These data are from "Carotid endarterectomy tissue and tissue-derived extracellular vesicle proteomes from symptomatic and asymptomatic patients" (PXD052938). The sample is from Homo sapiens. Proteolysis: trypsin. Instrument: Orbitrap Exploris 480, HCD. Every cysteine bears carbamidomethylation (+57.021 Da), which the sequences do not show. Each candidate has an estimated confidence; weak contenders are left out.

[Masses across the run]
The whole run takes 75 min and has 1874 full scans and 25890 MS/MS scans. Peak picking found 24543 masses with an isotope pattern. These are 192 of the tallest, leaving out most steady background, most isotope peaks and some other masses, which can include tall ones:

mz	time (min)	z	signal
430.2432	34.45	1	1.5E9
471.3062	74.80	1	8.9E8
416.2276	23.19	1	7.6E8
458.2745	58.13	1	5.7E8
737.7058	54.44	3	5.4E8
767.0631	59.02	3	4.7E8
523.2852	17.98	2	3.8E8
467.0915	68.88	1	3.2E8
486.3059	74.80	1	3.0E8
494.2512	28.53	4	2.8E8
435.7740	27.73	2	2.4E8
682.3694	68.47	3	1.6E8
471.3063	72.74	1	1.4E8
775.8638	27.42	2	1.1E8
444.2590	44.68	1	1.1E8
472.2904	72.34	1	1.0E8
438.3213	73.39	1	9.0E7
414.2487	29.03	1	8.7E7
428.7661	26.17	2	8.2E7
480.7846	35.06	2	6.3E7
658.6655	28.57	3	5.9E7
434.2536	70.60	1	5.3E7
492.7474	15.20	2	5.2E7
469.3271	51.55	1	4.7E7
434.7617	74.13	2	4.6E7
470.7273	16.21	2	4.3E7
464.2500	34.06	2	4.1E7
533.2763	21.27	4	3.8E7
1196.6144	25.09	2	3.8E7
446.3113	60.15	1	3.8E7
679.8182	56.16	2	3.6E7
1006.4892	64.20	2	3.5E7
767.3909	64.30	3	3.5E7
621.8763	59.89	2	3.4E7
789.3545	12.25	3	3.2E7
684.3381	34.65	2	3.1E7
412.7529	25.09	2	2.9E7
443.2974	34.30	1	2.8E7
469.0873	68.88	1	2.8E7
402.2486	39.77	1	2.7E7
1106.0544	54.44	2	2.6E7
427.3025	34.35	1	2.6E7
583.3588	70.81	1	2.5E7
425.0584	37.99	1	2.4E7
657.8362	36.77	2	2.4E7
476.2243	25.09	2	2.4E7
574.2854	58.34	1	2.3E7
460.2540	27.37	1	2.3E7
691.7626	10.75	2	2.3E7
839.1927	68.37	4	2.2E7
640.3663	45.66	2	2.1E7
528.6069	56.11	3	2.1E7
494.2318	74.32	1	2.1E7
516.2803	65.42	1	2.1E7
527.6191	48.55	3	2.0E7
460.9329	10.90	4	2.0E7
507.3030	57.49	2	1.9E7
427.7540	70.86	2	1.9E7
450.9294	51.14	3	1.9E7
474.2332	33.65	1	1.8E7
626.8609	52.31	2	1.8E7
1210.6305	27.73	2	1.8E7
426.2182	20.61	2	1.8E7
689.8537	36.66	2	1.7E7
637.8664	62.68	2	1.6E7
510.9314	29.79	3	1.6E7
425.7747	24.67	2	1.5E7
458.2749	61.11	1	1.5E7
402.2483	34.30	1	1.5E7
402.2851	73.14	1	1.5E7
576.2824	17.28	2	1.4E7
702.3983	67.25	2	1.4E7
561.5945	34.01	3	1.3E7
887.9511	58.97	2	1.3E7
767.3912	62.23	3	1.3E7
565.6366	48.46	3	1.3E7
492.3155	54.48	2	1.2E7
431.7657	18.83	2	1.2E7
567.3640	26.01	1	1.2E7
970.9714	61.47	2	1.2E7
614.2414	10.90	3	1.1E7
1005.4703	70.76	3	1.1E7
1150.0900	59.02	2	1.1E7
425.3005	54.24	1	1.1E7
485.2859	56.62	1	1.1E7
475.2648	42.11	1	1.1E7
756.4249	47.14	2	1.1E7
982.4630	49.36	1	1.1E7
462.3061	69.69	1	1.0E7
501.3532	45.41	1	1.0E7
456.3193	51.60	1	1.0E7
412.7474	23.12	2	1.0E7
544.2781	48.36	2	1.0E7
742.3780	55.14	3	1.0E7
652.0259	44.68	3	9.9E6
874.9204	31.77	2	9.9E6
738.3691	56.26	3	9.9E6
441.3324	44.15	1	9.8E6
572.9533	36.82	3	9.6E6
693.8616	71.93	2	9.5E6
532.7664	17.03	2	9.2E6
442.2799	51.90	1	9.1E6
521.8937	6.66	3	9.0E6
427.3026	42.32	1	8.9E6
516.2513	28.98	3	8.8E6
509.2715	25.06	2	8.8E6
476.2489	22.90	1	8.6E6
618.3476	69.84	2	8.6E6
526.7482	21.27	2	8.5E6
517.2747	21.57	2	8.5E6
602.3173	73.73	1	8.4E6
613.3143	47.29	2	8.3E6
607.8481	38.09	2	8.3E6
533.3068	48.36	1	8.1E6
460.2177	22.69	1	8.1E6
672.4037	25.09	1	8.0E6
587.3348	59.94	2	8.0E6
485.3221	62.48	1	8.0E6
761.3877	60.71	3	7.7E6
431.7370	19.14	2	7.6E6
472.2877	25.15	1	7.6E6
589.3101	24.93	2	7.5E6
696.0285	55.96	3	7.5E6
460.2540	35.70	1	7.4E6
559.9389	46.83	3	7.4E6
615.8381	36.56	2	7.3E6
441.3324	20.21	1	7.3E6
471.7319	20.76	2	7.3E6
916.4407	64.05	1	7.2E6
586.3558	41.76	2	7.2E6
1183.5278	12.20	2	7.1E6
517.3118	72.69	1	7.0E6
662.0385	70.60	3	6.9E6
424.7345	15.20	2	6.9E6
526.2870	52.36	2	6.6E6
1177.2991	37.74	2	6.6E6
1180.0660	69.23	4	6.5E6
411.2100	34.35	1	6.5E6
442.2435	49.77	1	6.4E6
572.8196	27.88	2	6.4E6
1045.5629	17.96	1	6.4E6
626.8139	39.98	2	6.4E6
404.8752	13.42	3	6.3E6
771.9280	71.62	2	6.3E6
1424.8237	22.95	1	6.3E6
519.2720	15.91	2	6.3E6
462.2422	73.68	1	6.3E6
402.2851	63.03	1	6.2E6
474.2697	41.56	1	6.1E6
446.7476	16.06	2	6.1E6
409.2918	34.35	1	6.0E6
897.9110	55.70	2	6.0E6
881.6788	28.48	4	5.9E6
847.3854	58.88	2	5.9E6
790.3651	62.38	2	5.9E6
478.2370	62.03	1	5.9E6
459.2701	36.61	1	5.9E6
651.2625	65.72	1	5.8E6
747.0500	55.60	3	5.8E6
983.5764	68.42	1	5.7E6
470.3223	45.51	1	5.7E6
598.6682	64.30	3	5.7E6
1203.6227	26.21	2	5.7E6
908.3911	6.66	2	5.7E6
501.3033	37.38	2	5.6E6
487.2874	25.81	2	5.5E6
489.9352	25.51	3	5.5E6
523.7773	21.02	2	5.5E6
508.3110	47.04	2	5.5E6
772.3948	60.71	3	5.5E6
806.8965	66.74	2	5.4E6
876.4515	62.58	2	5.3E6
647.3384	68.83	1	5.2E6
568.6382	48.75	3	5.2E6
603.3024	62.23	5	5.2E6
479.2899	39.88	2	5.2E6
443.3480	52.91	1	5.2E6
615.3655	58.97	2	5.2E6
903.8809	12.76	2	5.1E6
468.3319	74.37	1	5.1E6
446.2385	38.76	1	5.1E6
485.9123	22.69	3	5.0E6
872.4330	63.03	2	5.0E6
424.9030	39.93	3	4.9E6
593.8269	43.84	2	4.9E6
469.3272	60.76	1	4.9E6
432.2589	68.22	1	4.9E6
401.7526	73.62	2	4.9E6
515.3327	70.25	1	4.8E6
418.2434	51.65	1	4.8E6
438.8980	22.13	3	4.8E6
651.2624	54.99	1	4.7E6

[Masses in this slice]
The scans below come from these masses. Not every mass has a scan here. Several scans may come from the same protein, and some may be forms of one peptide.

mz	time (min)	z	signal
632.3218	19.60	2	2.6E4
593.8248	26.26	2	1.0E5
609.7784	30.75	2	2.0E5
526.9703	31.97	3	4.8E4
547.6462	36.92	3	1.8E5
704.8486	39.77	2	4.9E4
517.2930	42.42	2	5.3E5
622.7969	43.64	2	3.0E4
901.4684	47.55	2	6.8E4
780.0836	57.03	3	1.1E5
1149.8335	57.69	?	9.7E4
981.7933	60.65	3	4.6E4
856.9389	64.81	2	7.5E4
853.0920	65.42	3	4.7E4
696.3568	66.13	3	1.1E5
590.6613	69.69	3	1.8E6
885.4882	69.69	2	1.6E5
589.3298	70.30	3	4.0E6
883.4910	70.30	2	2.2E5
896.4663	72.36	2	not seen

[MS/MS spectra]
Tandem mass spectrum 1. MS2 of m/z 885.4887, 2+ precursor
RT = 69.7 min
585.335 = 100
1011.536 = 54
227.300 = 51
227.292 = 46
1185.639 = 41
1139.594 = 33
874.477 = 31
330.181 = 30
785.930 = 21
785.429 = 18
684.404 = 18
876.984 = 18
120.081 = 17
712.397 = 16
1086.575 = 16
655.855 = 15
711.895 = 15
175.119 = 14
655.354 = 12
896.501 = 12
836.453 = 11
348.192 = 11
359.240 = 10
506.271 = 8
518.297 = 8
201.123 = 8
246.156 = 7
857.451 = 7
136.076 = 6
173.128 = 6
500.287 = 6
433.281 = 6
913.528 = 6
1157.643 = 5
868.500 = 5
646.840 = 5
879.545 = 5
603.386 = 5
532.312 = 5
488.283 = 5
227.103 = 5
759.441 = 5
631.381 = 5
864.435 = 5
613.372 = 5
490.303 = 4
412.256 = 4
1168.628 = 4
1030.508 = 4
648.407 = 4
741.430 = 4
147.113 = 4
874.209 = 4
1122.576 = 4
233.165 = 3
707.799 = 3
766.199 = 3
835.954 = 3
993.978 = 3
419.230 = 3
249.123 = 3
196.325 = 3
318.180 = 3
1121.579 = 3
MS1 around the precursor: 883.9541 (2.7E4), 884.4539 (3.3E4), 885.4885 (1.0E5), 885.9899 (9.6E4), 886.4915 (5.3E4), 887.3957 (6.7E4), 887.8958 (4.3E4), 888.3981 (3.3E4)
Proposed sequence: VTFLGLQHW[+3.9949]VPELAR (prob. 90%)
Labelled peaks: {"585.335": "y5", "1011.536": "y8", "1185.639": "b10", "1139.594": "y9", "874.477": "y7", "330.181": "b3-H2O", "785.930": "y13++ 13C", "785.429": "y13++", "684.404": "y6", "120.081": "imm. F", "712.397": "y12++ 13C", "1086.575": "b9", "655.855": "y11++ 13C", "711.895": "y12++", "175.119": "y1", "655.354": "y11++", "896.501": "b8", "348.192": "b3", "359.240": "y3", "506.271": "y8++", "518.297": "b5", "201.123": "b2", "246.156": "y2", "857.451": "y7-NH3", "173.128": "a2", "500.287": "b5-H2O", "1157.643": "a10", "868.500": "a8", "646.840": "y11-NH3++", "603.386": "a6", "488.283": "y4", "227.103": "internal PE", "759.441": "b7", "631.381": "b6", "613.372": "b6-H2O", "490.303": "a5", "412.256": "internal LGLQ", "741.430": "b7-H2O", "1122.576": "y9-NH3", "835.954": "y14++", "419.230": "internal TFLG", "249.123": "internal TF", "318.180": "internal FLG", "1121.579": "y9-H2O"}

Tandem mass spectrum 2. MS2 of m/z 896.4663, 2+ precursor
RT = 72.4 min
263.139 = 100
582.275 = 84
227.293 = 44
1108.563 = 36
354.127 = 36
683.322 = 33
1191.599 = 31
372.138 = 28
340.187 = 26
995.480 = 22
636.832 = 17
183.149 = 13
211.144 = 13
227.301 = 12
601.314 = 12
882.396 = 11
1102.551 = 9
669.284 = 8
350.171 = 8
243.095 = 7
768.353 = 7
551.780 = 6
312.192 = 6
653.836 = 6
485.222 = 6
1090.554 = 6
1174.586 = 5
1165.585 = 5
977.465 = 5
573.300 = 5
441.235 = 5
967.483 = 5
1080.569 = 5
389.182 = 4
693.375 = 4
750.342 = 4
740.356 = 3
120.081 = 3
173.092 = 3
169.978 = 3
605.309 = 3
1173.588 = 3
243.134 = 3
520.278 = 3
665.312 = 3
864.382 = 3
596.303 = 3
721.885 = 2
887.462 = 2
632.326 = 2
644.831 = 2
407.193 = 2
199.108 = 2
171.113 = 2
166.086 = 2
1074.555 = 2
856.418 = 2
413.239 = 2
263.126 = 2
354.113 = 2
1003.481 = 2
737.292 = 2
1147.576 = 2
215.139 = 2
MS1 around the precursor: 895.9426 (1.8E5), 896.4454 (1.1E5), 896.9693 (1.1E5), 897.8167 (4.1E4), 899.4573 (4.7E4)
Proposed sequence: SSELRPGEFVVAIGSPF (prob. 99%)
Labelled peaks: {"263.139": "y2", "636.832": "b12++", "601.314": "b11++", "1102.551": "b10", "350.171": "y3", "551.780": "b10++", "573.300": "b5", "389.182": "y4-H2O", "693.375": "b13++", "120.081": "imm. F", "520.278": "y5", "721.885": "b14++", "887.462": "precursor-H2O++", "407.193": "y4", "166.086": "y1", "1074.555": "a10", "856.418": "b8", "1003.481": "b9"}

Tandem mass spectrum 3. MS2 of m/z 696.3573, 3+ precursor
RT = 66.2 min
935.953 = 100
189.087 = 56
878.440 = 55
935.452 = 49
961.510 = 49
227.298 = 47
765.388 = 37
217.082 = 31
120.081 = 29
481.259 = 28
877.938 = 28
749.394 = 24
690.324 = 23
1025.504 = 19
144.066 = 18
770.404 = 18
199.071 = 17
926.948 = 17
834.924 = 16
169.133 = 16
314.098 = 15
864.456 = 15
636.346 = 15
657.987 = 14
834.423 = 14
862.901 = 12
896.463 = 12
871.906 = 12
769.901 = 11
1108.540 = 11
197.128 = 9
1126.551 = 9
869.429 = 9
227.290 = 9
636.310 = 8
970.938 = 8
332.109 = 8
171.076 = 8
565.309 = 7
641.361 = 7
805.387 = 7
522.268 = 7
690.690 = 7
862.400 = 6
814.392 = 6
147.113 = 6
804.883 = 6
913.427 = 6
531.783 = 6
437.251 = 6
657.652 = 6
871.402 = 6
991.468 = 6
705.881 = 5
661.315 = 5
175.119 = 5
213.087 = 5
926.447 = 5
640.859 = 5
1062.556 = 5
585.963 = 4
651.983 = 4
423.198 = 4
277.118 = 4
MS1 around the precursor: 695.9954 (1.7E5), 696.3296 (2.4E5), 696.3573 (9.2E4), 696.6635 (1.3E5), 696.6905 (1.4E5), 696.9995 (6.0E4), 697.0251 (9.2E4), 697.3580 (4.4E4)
Proposed sequence: N[+0.9840]AVHVNLFETPVEAQYVR (prob. 95%)
Labelled peaks: {"961.510": "y8", "765.388": "y6", "120.081": "imm. F", "481.259": "y8++", "749.394": "b7", "1025.504": "b9", "864.456": "y7", "636.346": "y5", "896.463": "b8", "1108.540": "b10-H2O", "1126.551": "b10", "636.310": "b6", "565.309": "y4", "522.268": "b5", "531.783": "y9++", "437.251": "y3", "175.119": "y1", "1062.556": "y9", "423.198": "b4"}

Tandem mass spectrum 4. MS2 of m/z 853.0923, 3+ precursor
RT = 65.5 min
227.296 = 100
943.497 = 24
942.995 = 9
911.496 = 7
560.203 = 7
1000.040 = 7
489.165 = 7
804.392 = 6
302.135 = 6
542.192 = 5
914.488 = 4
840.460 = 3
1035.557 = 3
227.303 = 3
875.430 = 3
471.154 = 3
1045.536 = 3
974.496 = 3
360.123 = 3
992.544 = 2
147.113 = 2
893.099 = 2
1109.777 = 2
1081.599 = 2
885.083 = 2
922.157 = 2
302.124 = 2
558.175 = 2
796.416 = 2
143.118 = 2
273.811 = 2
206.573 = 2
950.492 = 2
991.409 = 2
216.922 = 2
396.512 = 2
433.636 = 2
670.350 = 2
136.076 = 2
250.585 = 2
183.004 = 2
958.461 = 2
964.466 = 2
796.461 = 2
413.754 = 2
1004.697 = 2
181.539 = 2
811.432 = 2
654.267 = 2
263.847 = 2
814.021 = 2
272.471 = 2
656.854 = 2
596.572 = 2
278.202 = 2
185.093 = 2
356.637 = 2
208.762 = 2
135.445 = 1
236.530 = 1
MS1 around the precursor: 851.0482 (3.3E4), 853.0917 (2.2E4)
Proposed sequence: [-17.0265]-QM[+15.9949]TEAIGPSTIRDLAVAGPEM[+15.9949]QVK (prob. 90%)
Labelled peaks: {"942.995": "y18++", "560.203": "b5", "489.165": "b4", "804.392": "y7", "542.192": "b5-H2O", "914.488": "y17++", "875.430": "y8", "471.154": "b4-H2O", "1045.536": "y10", "974.496": "y9", "360.123": "b3", "147.113": "y1", "811.432": "y8-CH4SO"}

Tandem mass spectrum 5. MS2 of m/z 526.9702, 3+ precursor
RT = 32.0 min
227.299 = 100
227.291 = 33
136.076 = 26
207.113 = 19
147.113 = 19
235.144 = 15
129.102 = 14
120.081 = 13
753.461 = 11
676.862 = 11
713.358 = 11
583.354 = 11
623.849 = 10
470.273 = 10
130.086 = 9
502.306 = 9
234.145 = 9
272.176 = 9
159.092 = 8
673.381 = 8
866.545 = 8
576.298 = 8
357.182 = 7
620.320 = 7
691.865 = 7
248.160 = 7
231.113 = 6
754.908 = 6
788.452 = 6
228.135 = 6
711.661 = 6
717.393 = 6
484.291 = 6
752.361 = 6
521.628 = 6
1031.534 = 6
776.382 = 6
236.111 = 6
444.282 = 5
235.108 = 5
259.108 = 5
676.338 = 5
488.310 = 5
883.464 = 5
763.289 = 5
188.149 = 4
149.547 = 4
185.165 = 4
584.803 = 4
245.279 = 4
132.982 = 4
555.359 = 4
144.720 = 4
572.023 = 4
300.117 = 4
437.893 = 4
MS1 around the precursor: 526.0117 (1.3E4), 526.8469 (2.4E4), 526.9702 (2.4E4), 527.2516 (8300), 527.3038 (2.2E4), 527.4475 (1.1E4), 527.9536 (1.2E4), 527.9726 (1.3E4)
Proposed sequence: ERLAILGIHNEVSK (prob. 99%)
Labelled peaks: {"147.113": "y1", "129.102": "y1-H2O", "753.461": "b7", "713.358": "y6", "583.354": "b5", "623.849": "b11++", "470.273": "b4", "130.086": "y1-NH3", "502.306": "b9++", "234.145": "y2", "673.381": "b12++", "866.545": "b8", "576.298": "y5", "357.182": "y6++", "883.464": "y8", "555.359": "a5"}

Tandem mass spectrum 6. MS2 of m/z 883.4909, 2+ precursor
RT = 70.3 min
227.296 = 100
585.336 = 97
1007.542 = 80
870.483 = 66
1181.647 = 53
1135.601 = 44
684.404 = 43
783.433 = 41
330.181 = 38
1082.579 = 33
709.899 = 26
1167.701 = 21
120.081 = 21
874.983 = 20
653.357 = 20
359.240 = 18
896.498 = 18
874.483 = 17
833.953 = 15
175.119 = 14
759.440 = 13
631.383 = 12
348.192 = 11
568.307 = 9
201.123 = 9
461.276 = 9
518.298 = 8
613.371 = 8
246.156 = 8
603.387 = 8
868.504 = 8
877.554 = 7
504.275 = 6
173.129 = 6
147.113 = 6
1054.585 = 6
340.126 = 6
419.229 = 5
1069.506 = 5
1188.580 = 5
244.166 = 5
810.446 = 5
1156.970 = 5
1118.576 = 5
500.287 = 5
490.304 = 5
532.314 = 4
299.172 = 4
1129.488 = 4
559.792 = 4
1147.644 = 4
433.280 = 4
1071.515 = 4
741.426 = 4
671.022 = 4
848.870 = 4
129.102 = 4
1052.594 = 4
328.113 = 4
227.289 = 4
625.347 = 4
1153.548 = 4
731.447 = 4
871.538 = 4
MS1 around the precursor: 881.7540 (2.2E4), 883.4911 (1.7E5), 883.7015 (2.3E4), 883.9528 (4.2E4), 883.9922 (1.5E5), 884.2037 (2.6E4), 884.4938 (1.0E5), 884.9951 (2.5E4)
Against scan 1, this peptide measures about 4.00 Da lighter. The peaks in common include that scan's b6, b7, b8, y1, y2, y3, y5 and y6. Moved by the same mass, divided by the ion's charge: that scan's b9 to 1082.579, b10 to 1181.647, y7 to 870.483, y8 to 1007.542, y8++ to 504.275.
Proposed sequence: VTFLGLQHWVPELAR (prob. 99%)
Labelled peaks: {"585.336": "y5", "1007.542": "y8", "870.483": "y7", "1181.647": "b10", "1135.601": "y9", "684.404": "y6", "783.433": "y13++", "330.181": "b3-H2O", "1082.579": "b9", "709.899": "y12++", "120.081": "imm. F", "874.983": "precursor-NH3++", "653.357": "y11++", "359.240": "y3", "896.498": "b8", "874.483": "precursor-H2O++", "833.953": "y14++", "175.119": "y1", "759.440": "b7", "631.383": "b6", "348.192": "b3", "568.307": "y9++", "201.123": "b2", "461.276": "b4", "518.298": "b5", "613.371": "b6-H2O", "246.156": "y2", "603.387": "a6", "868.504": "a8", "504.275": "y8++", "173.129": "a2", "1054.585": "a9", "419.229": "internal TFLG", "1118.576": "y9-NH3", "500.287": "b5-H2O", "490.304": "a5", "299.172": "internal GLQ", "559.792": "y9-NH3++", "433.280": "a4", "741.426": "b7-H2O", "731.447": "a7"}

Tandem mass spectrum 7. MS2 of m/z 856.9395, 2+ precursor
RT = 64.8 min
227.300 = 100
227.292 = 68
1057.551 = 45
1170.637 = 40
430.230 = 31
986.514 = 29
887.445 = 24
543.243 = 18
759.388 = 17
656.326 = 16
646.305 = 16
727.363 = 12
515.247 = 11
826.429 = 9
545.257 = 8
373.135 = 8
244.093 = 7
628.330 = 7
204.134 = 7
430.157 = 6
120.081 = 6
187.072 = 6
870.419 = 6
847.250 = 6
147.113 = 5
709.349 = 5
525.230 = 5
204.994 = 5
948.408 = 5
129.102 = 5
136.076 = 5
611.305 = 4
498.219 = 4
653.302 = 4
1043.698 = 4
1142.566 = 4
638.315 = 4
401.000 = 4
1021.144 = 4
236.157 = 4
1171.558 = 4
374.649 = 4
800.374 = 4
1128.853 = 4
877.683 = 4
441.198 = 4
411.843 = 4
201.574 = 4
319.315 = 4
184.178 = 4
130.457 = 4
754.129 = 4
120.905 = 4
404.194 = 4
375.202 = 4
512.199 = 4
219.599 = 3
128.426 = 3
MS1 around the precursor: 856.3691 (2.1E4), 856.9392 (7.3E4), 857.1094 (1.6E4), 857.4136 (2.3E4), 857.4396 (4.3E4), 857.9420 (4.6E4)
Proposed sequence: DAGEGLLAVQITDPEGK (prob. 99%)
Labelled peaks: {"1057.551": "y10", "1170.637": "y11", "430.230": "y4", "986.514": "y9", "887.445": "y8", "543.243": "b6", "759.388": "y7", "656.326": "b7", "646.305": "y6", "727.363": "b8", "515.247": "a6", "826.429": "b9", "545.257": "y5", "373.135": "b4", "244.093": "b3", "628.330": "a7", "204.134": "y2", "430.157": "b5", "187.072": "b2", "870.419": "y8-NH3", "147.113": "y1", "709.349": "b8-H2O", "525.230": "b6-H2O", "129.102": "y1-H2O", "638.315": "b7-H2O"}

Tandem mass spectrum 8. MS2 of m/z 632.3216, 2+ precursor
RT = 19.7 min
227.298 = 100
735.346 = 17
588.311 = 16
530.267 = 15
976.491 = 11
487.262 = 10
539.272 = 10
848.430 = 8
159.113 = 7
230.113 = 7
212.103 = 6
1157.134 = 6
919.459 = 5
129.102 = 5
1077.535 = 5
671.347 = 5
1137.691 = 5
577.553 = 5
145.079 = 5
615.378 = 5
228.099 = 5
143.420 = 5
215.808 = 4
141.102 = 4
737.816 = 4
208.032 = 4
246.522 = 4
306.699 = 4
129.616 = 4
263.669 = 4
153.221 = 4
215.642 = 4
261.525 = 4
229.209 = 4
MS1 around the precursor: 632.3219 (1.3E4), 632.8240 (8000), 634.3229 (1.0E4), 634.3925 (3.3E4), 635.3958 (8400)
Proposed sequence: VSTGALM[+15.9949]TPNTR (prob. 99%)
Labelled peaks: {"735.346": "y6", "588.311": "y5", "530.267": "y10-H2O++", "976.491": "y9", "487.262": "y4", "539.272": "y10++", "848.430": "y7", "159.113": "a2", "230.113": "internal TGA", "212.103": "internal TGA-H2O", "919.459": "y8", "1077.535": "y10", "671.347": "y6-CH4SO"}

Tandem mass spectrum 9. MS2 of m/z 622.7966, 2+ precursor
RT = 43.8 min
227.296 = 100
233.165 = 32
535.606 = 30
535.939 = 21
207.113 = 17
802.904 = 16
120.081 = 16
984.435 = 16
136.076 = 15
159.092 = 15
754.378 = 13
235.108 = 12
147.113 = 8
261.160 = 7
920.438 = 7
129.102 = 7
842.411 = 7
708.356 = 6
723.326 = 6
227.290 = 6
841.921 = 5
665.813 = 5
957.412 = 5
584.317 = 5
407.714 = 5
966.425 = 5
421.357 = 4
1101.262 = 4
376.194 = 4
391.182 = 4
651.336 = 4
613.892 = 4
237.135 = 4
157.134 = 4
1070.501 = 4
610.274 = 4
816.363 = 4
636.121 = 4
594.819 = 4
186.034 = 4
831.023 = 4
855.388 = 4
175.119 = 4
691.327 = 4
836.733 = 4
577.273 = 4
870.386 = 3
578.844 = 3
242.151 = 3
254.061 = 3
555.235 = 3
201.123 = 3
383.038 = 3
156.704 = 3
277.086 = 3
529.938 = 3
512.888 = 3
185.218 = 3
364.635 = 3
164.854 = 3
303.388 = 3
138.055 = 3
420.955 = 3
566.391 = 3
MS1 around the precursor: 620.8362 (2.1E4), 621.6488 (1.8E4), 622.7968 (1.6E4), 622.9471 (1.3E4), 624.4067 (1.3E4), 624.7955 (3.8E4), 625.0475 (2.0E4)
Proposed sequence: FIEM[+15.9949]GFIDEK (prob. 99%)
Labelled peaks: {"233.165": "a2", "120.081": "imm. F", "984.435": "y8", "147.113": "y1", "261.160": "b2", "920.438": "y8-CH4SO", "129.102": "y1-H2O", "708.356": "y6", "966.425": "y8-H2O", "391.182": "y3", "651.336": "y5", "855.388": "y7", "691.327": "y6-NH3"}

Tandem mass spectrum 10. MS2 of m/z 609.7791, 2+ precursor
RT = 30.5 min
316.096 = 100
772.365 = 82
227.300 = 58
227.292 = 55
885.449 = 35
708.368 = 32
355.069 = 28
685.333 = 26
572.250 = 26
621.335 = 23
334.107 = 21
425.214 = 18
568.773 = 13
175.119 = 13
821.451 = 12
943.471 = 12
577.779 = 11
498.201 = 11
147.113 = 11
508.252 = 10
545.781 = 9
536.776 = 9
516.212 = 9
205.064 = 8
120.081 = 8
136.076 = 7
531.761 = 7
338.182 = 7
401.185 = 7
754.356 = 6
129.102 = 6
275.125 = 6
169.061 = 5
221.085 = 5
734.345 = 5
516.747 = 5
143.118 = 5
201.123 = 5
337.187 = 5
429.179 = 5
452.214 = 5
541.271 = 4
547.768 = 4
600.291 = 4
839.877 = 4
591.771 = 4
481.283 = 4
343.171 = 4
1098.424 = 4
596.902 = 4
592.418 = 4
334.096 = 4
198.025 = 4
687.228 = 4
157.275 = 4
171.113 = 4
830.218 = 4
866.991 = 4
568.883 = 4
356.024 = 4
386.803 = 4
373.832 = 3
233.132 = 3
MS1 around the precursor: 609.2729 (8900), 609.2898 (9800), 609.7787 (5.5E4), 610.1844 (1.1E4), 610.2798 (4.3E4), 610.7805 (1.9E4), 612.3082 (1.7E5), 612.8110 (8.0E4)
Proposed sequence: EGM[+15.9949]LSIM[+15.9949]SYR (prob. 99%)
Labelled peaks: {"316.096": "b3-H2O", "772.365": "y6", "885.449": "y7", "708.368": "y6-CH4SO", "685.333": "y5", "572.250": "y4", "621.335": "y5-CH4SO", "334.107": "b3", "425.214": "y3", "175.119": "y1", "821.451": "y7-CH4SO", "577.779": "precursor-CH4SO++", "508.252": "y4-CH4SO", "516.212": "b5-H2O", "205.064": "internal GM[+15.9949]", "136.076": "imm. Y", "338.182": "y2", "754.356": "y6-H2O", "169.061": "b2-H2O", "516.747": "y8++", "201.123": "internal LS", "429.179": "b4-H2O", "343.171": "y5++"}

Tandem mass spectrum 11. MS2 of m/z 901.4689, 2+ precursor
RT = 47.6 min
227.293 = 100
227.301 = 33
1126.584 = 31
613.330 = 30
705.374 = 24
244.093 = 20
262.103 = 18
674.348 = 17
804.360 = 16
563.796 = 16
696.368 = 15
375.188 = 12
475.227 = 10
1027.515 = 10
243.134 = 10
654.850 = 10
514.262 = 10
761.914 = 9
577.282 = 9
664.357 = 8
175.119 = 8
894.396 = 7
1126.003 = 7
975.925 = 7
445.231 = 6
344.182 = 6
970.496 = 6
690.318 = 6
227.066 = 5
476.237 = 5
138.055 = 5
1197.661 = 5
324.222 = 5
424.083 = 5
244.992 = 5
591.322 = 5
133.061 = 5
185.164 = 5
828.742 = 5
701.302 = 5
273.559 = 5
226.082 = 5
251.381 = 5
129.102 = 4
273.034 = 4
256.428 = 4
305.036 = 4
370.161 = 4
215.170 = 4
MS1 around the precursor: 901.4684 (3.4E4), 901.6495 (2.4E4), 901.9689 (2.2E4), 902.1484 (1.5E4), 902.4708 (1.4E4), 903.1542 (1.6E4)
Proposed sequence: DTLTSRPAQGVVTTLEN (prob. 99%)
Labelled peaks: {"1126.584": "b11", "613.330": "b12++", "705.374": "b14-H2O++", "244.093": "y2-H2O", "262.103": "y2", "674.348": "b6", "563.796": "b11++", "375.188": "y3", "1027.515": "b10", "243.134": "internal LE", "654.850": "b13-H2O++", "514.262": "b10++", "761.914": "b15-H2O++", "577.282": "y5", "445.231": "internal TTLE", "344.182": "internal TLE", "970.496": "b9", "476.237": "y4", "133.061": "y1"}

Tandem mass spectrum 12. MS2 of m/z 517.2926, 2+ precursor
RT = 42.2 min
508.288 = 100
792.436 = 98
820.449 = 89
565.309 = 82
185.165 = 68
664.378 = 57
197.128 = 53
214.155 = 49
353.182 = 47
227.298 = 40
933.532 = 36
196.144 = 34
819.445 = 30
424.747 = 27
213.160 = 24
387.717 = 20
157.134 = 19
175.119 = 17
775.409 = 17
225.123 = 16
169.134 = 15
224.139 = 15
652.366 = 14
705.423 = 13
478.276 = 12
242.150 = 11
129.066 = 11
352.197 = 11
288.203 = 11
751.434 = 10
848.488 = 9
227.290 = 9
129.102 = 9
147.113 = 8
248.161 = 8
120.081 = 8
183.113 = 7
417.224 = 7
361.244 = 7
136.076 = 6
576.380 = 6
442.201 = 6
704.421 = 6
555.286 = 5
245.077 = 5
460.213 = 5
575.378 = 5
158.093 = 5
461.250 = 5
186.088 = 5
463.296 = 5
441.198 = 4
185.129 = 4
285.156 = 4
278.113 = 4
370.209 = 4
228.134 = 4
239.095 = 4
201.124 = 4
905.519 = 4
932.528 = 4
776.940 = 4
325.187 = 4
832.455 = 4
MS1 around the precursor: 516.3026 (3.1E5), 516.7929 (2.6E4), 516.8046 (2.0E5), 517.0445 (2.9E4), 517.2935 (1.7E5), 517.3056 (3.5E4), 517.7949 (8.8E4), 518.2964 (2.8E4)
Proposed sequence: QLQNKQFK (prob. 90%)
Labelled peaks: {"508.288": "precursor-H2O++", "792.436": "y6", "664.378": "y5", "214.155": "a2", "353.182": "b3-NH3", "775.409": "y6-NH3", "225.123": "b2-NH3", "224.139": "b2-H2O", "242.150": "b2", "352.197": "b3-H2O", "129.102": "y1-H2O", "147.113": "y1", "120.081": "imm. F", "370.209": "b3", "905.519": "y7"}
Probably co-isolated: VLDELTLTK (2+, m/z 516.30): b2 213.160, y2 248.161, y3 361.244, y5 575.378, y6 704.421, y7 819.445, y8 932.528

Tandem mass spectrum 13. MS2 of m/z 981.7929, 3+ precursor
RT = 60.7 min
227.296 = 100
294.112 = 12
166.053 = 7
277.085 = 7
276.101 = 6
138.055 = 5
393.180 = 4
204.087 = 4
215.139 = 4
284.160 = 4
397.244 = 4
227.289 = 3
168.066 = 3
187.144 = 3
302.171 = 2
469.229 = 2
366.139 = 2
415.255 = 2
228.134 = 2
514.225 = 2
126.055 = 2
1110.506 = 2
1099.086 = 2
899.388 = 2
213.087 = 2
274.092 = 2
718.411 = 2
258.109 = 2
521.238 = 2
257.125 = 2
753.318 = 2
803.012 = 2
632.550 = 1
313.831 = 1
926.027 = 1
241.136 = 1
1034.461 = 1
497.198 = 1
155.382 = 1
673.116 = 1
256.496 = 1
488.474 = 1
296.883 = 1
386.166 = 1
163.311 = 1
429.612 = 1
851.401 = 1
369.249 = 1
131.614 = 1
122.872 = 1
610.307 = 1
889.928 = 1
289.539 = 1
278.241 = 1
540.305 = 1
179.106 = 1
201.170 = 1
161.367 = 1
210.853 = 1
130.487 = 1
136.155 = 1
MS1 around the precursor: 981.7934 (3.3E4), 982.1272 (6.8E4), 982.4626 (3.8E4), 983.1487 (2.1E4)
Proposed sequence: TLSLPELEQQQEQQQEQQQEQVQM[+15.9949] (prob. 90%)
Labelled peaks: {"294.112": "y2", "166.053": "y1", "277.085": "y2-NH3", "276.101": "y2-H2O", "393.180": "y3", "215.139": "b2", "284.160": "b3-H2O", "397.244": "b4-H2O", "187.144": "a2", "302.171": "b3", "469.229": "internal PELE", "415.255": "b4", "514.225": "internal EQQQ", "521.238": "y4", "1034.461": "y8", "386.166": "internal EQQ"}

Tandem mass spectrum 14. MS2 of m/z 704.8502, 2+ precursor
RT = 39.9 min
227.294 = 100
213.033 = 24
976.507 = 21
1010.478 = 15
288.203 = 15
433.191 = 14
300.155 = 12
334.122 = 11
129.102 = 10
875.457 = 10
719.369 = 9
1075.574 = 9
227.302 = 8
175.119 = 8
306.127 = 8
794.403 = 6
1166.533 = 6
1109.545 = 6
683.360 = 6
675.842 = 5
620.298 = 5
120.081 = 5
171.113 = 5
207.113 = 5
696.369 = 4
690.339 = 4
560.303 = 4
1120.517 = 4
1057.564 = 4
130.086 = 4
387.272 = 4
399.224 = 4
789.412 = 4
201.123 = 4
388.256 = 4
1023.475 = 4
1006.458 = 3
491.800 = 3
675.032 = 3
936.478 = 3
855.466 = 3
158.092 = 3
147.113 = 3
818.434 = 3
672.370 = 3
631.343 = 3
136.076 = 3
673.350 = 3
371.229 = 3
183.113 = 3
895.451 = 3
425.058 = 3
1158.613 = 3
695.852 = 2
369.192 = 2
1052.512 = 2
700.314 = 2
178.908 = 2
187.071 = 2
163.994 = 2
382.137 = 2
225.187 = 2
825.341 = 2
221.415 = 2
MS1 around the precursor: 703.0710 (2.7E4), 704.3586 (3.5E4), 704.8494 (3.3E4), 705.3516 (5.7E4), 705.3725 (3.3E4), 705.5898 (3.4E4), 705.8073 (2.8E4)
Proposed sequence: M[+15.9949]WVTGVVTQ[+0.9840]GASR (prob. 90%)
Labelled peaks: {"976.507": "y10", "433.191": "b3", "334.122": "b2", "875.457": "y9", "719.369": "y7", "1075.574": "y11", "175.119": "y1", "306.127": "a2", "620.298": "y6", "1057.564": "y11-H2O", "158.092": "y1-NH3", "818.434": "y8", "369.192": "b3-CH4SO"}

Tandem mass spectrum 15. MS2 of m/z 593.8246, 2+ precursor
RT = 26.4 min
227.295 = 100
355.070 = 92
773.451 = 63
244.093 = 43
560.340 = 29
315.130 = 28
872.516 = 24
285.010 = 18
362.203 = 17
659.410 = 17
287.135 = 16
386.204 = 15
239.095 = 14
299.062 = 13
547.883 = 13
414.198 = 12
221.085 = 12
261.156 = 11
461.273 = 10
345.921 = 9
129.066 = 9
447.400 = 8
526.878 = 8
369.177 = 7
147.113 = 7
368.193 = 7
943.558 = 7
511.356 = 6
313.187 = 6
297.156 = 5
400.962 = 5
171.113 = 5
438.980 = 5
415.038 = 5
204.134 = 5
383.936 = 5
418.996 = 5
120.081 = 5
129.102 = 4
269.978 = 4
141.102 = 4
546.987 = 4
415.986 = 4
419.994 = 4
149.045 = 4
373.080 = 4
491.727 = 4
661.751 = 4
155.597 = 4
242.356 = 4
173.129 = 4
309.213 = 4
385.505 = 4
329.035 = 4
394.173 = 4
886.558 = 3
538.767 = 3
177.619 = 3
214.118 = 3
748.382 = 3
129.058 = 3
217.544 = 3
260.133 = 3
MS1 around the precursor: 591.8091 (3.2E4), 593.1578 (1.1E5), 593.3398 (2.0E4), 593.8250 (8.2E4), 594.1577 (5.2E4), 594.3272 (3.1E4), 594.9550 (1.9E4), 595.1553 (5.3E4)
Proposed sequence: AGDAVNVVVTGGK (prob. 99%)
Labelled peaks: {"773.451": "y8", "244.093": "b3", "560.340": "y6", "315.130": "b4", "872.516": "y9", "362.203": "y4", "659.410": "y7", "287.135": "a4", "386.204": "a5", "414.198": "b5", "261.156": "y3", "461.273": "y5", "129.066": "b2", "147.113": "y1", "943.558": "y10", "313.187": "internal VNV", "204.134": "y2", "129.102": "y1-H2O"}

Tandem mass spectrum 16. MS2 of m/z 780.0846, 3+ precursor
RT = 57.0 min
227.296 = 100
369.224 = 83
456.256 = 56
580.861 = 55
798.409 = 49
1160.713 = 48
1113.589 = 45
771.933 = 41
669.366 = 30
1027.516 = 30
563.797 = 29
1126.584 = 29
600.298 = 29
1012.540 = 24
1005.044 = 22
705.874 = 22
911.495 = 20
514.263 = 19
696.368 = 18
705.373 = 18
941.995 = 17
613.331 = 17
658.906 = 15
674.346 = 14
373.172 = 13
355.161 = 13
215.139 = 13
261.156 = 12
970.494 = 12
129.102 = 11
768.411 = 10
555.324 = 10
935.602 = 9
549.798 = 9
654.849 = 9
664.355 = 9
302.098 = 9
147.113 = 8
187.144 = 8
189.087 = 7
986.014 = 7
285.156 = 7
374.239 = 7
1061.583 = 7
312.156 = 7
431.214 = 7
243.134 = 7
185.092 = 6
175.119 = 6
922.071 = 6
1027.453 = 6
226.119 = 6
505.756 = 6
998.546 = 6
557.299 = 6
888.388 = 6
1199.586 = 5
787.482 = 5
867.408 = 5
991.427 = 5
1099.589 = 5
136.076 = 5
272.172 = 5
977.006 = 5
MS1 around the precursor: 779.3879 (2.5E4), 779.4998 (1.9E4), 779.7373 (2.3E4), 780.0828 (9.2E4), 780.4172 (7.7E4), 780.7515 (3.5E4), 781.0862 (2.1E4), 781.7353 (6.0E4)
Against scan 11, the neutral mass is about 536.31 Da heavier. Shared peaks include scan 11's b6, b9, b10, b10++, b11, b11++ and b12++. Moved by the same mass: that scan's y1 to 669.366 (y6 here), y2 to 798.409 (y7 here), y3 to 911.495 (y8 here), y4 to 1012.540 (y9 here), y5 to 1113.589 (y10 here).
Proposed sequence: DTLTSRPAQGVVTTLENVSPPR (prob. 99%)
Labelled peaks: {"369.224": "y3", "456.256": "y4", "798.409": "y7", "1113.589": "y10", "669.366": "y6", "1027.516": "b10", "563.797": "b11++", "1126.584": "b11", "1012.540": "y9", "1005.044": "y19++", "705.874": "b14-H2O++ 13C", "911.495": "y8", "514.263": "b10++", "705.373": "b14-H2O++", "941.995": "b18++", "613.331": "b12++", "674.346": "b6", "215.139": "internal TL", "970.494": "b9", "555.324": "y5", "654.849": "b13-H2O++", "187.144": "internal TL-CO", "189.087": "a2", "285.156": "internal QGV", "1061.583": "y20++", "312.156": "b3-H2O", "431.214": "b4", "243.134": "internal LE", "185.092": "internal SP", "175.119": "y1", "557.299": "y10++", "272.172": "y2", "977.006": "b19-NH3++"}

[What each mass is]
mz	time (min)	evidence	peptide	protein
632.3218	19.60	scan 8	VSTGALM[+15.9949]TPNTR	MXRA5
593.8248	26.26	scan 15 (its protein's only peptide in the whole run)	AGDAVNVVVTGGK	EMILIN2 (rests on one peptide)
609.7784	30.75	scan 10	EGM[+15.9949]LSIM[+15.9949]SYR	C5
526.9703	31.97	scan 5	ERLAILGIHNEVSK	ACTN1
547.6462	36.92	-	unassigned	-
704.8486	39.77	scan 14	M[+15.9949]WVTGVVTQ[+0.9840]GASR	MFGE8
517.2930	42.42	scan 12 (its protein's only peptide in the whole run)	QLQNKQFK	APAF1 (rests on one peptide)
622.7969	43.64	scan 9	FIEM[+15.9949]GFIDEK	FAP
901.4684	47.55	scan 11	DTLTSRPAQGVVTTLEN	FN1
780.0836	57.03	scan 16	DTLTSRPAQGVVTTLENVSPPR	FN1
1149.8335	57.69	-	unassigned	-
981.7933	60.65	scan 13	TLSLPELEQQQEQQQEQQQEQVQM[+15.9949]	APOA4
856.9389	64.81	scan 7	DAGEGLLAVQITDPEGK	FLNA
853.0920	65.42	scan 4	[-17.0265]-QM[+15.9949]TEAIGPSTIRDLAVAGPEM[+15.9949]QVK	MVP
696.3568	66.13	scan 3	N[+0.9840]AVHVNLFETPVEAQYVR	MFGE8
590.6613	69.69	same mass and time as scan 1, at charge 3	VTFLGLQHW[+3.9949]VPELAR	MFGE8
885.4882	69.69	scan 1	VTFLGLQHW[+3.9949]VPELAR	MFGE8
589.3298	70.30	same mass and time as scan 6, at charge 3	VTFLGLQHWVPELAR	MFGE8
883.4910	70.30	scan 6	VTFLGLQHWVPELAR	MFGE8
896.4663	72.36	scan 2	SSELRPGEFVVAIGSPF	HTRA1

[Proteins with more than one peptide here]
- Scans 1, 3, 6 and 14: 3 peptides of Lactadherin (MFGE8, Q08431). These scans cover residues 93-107, 136-148 and 189-206 of its 387 residues.
- Scans 11 and 16: 2 peptides of Fibronectin (FN1, P02751). These scans cover residues 1888-1909 of its 2477 residues.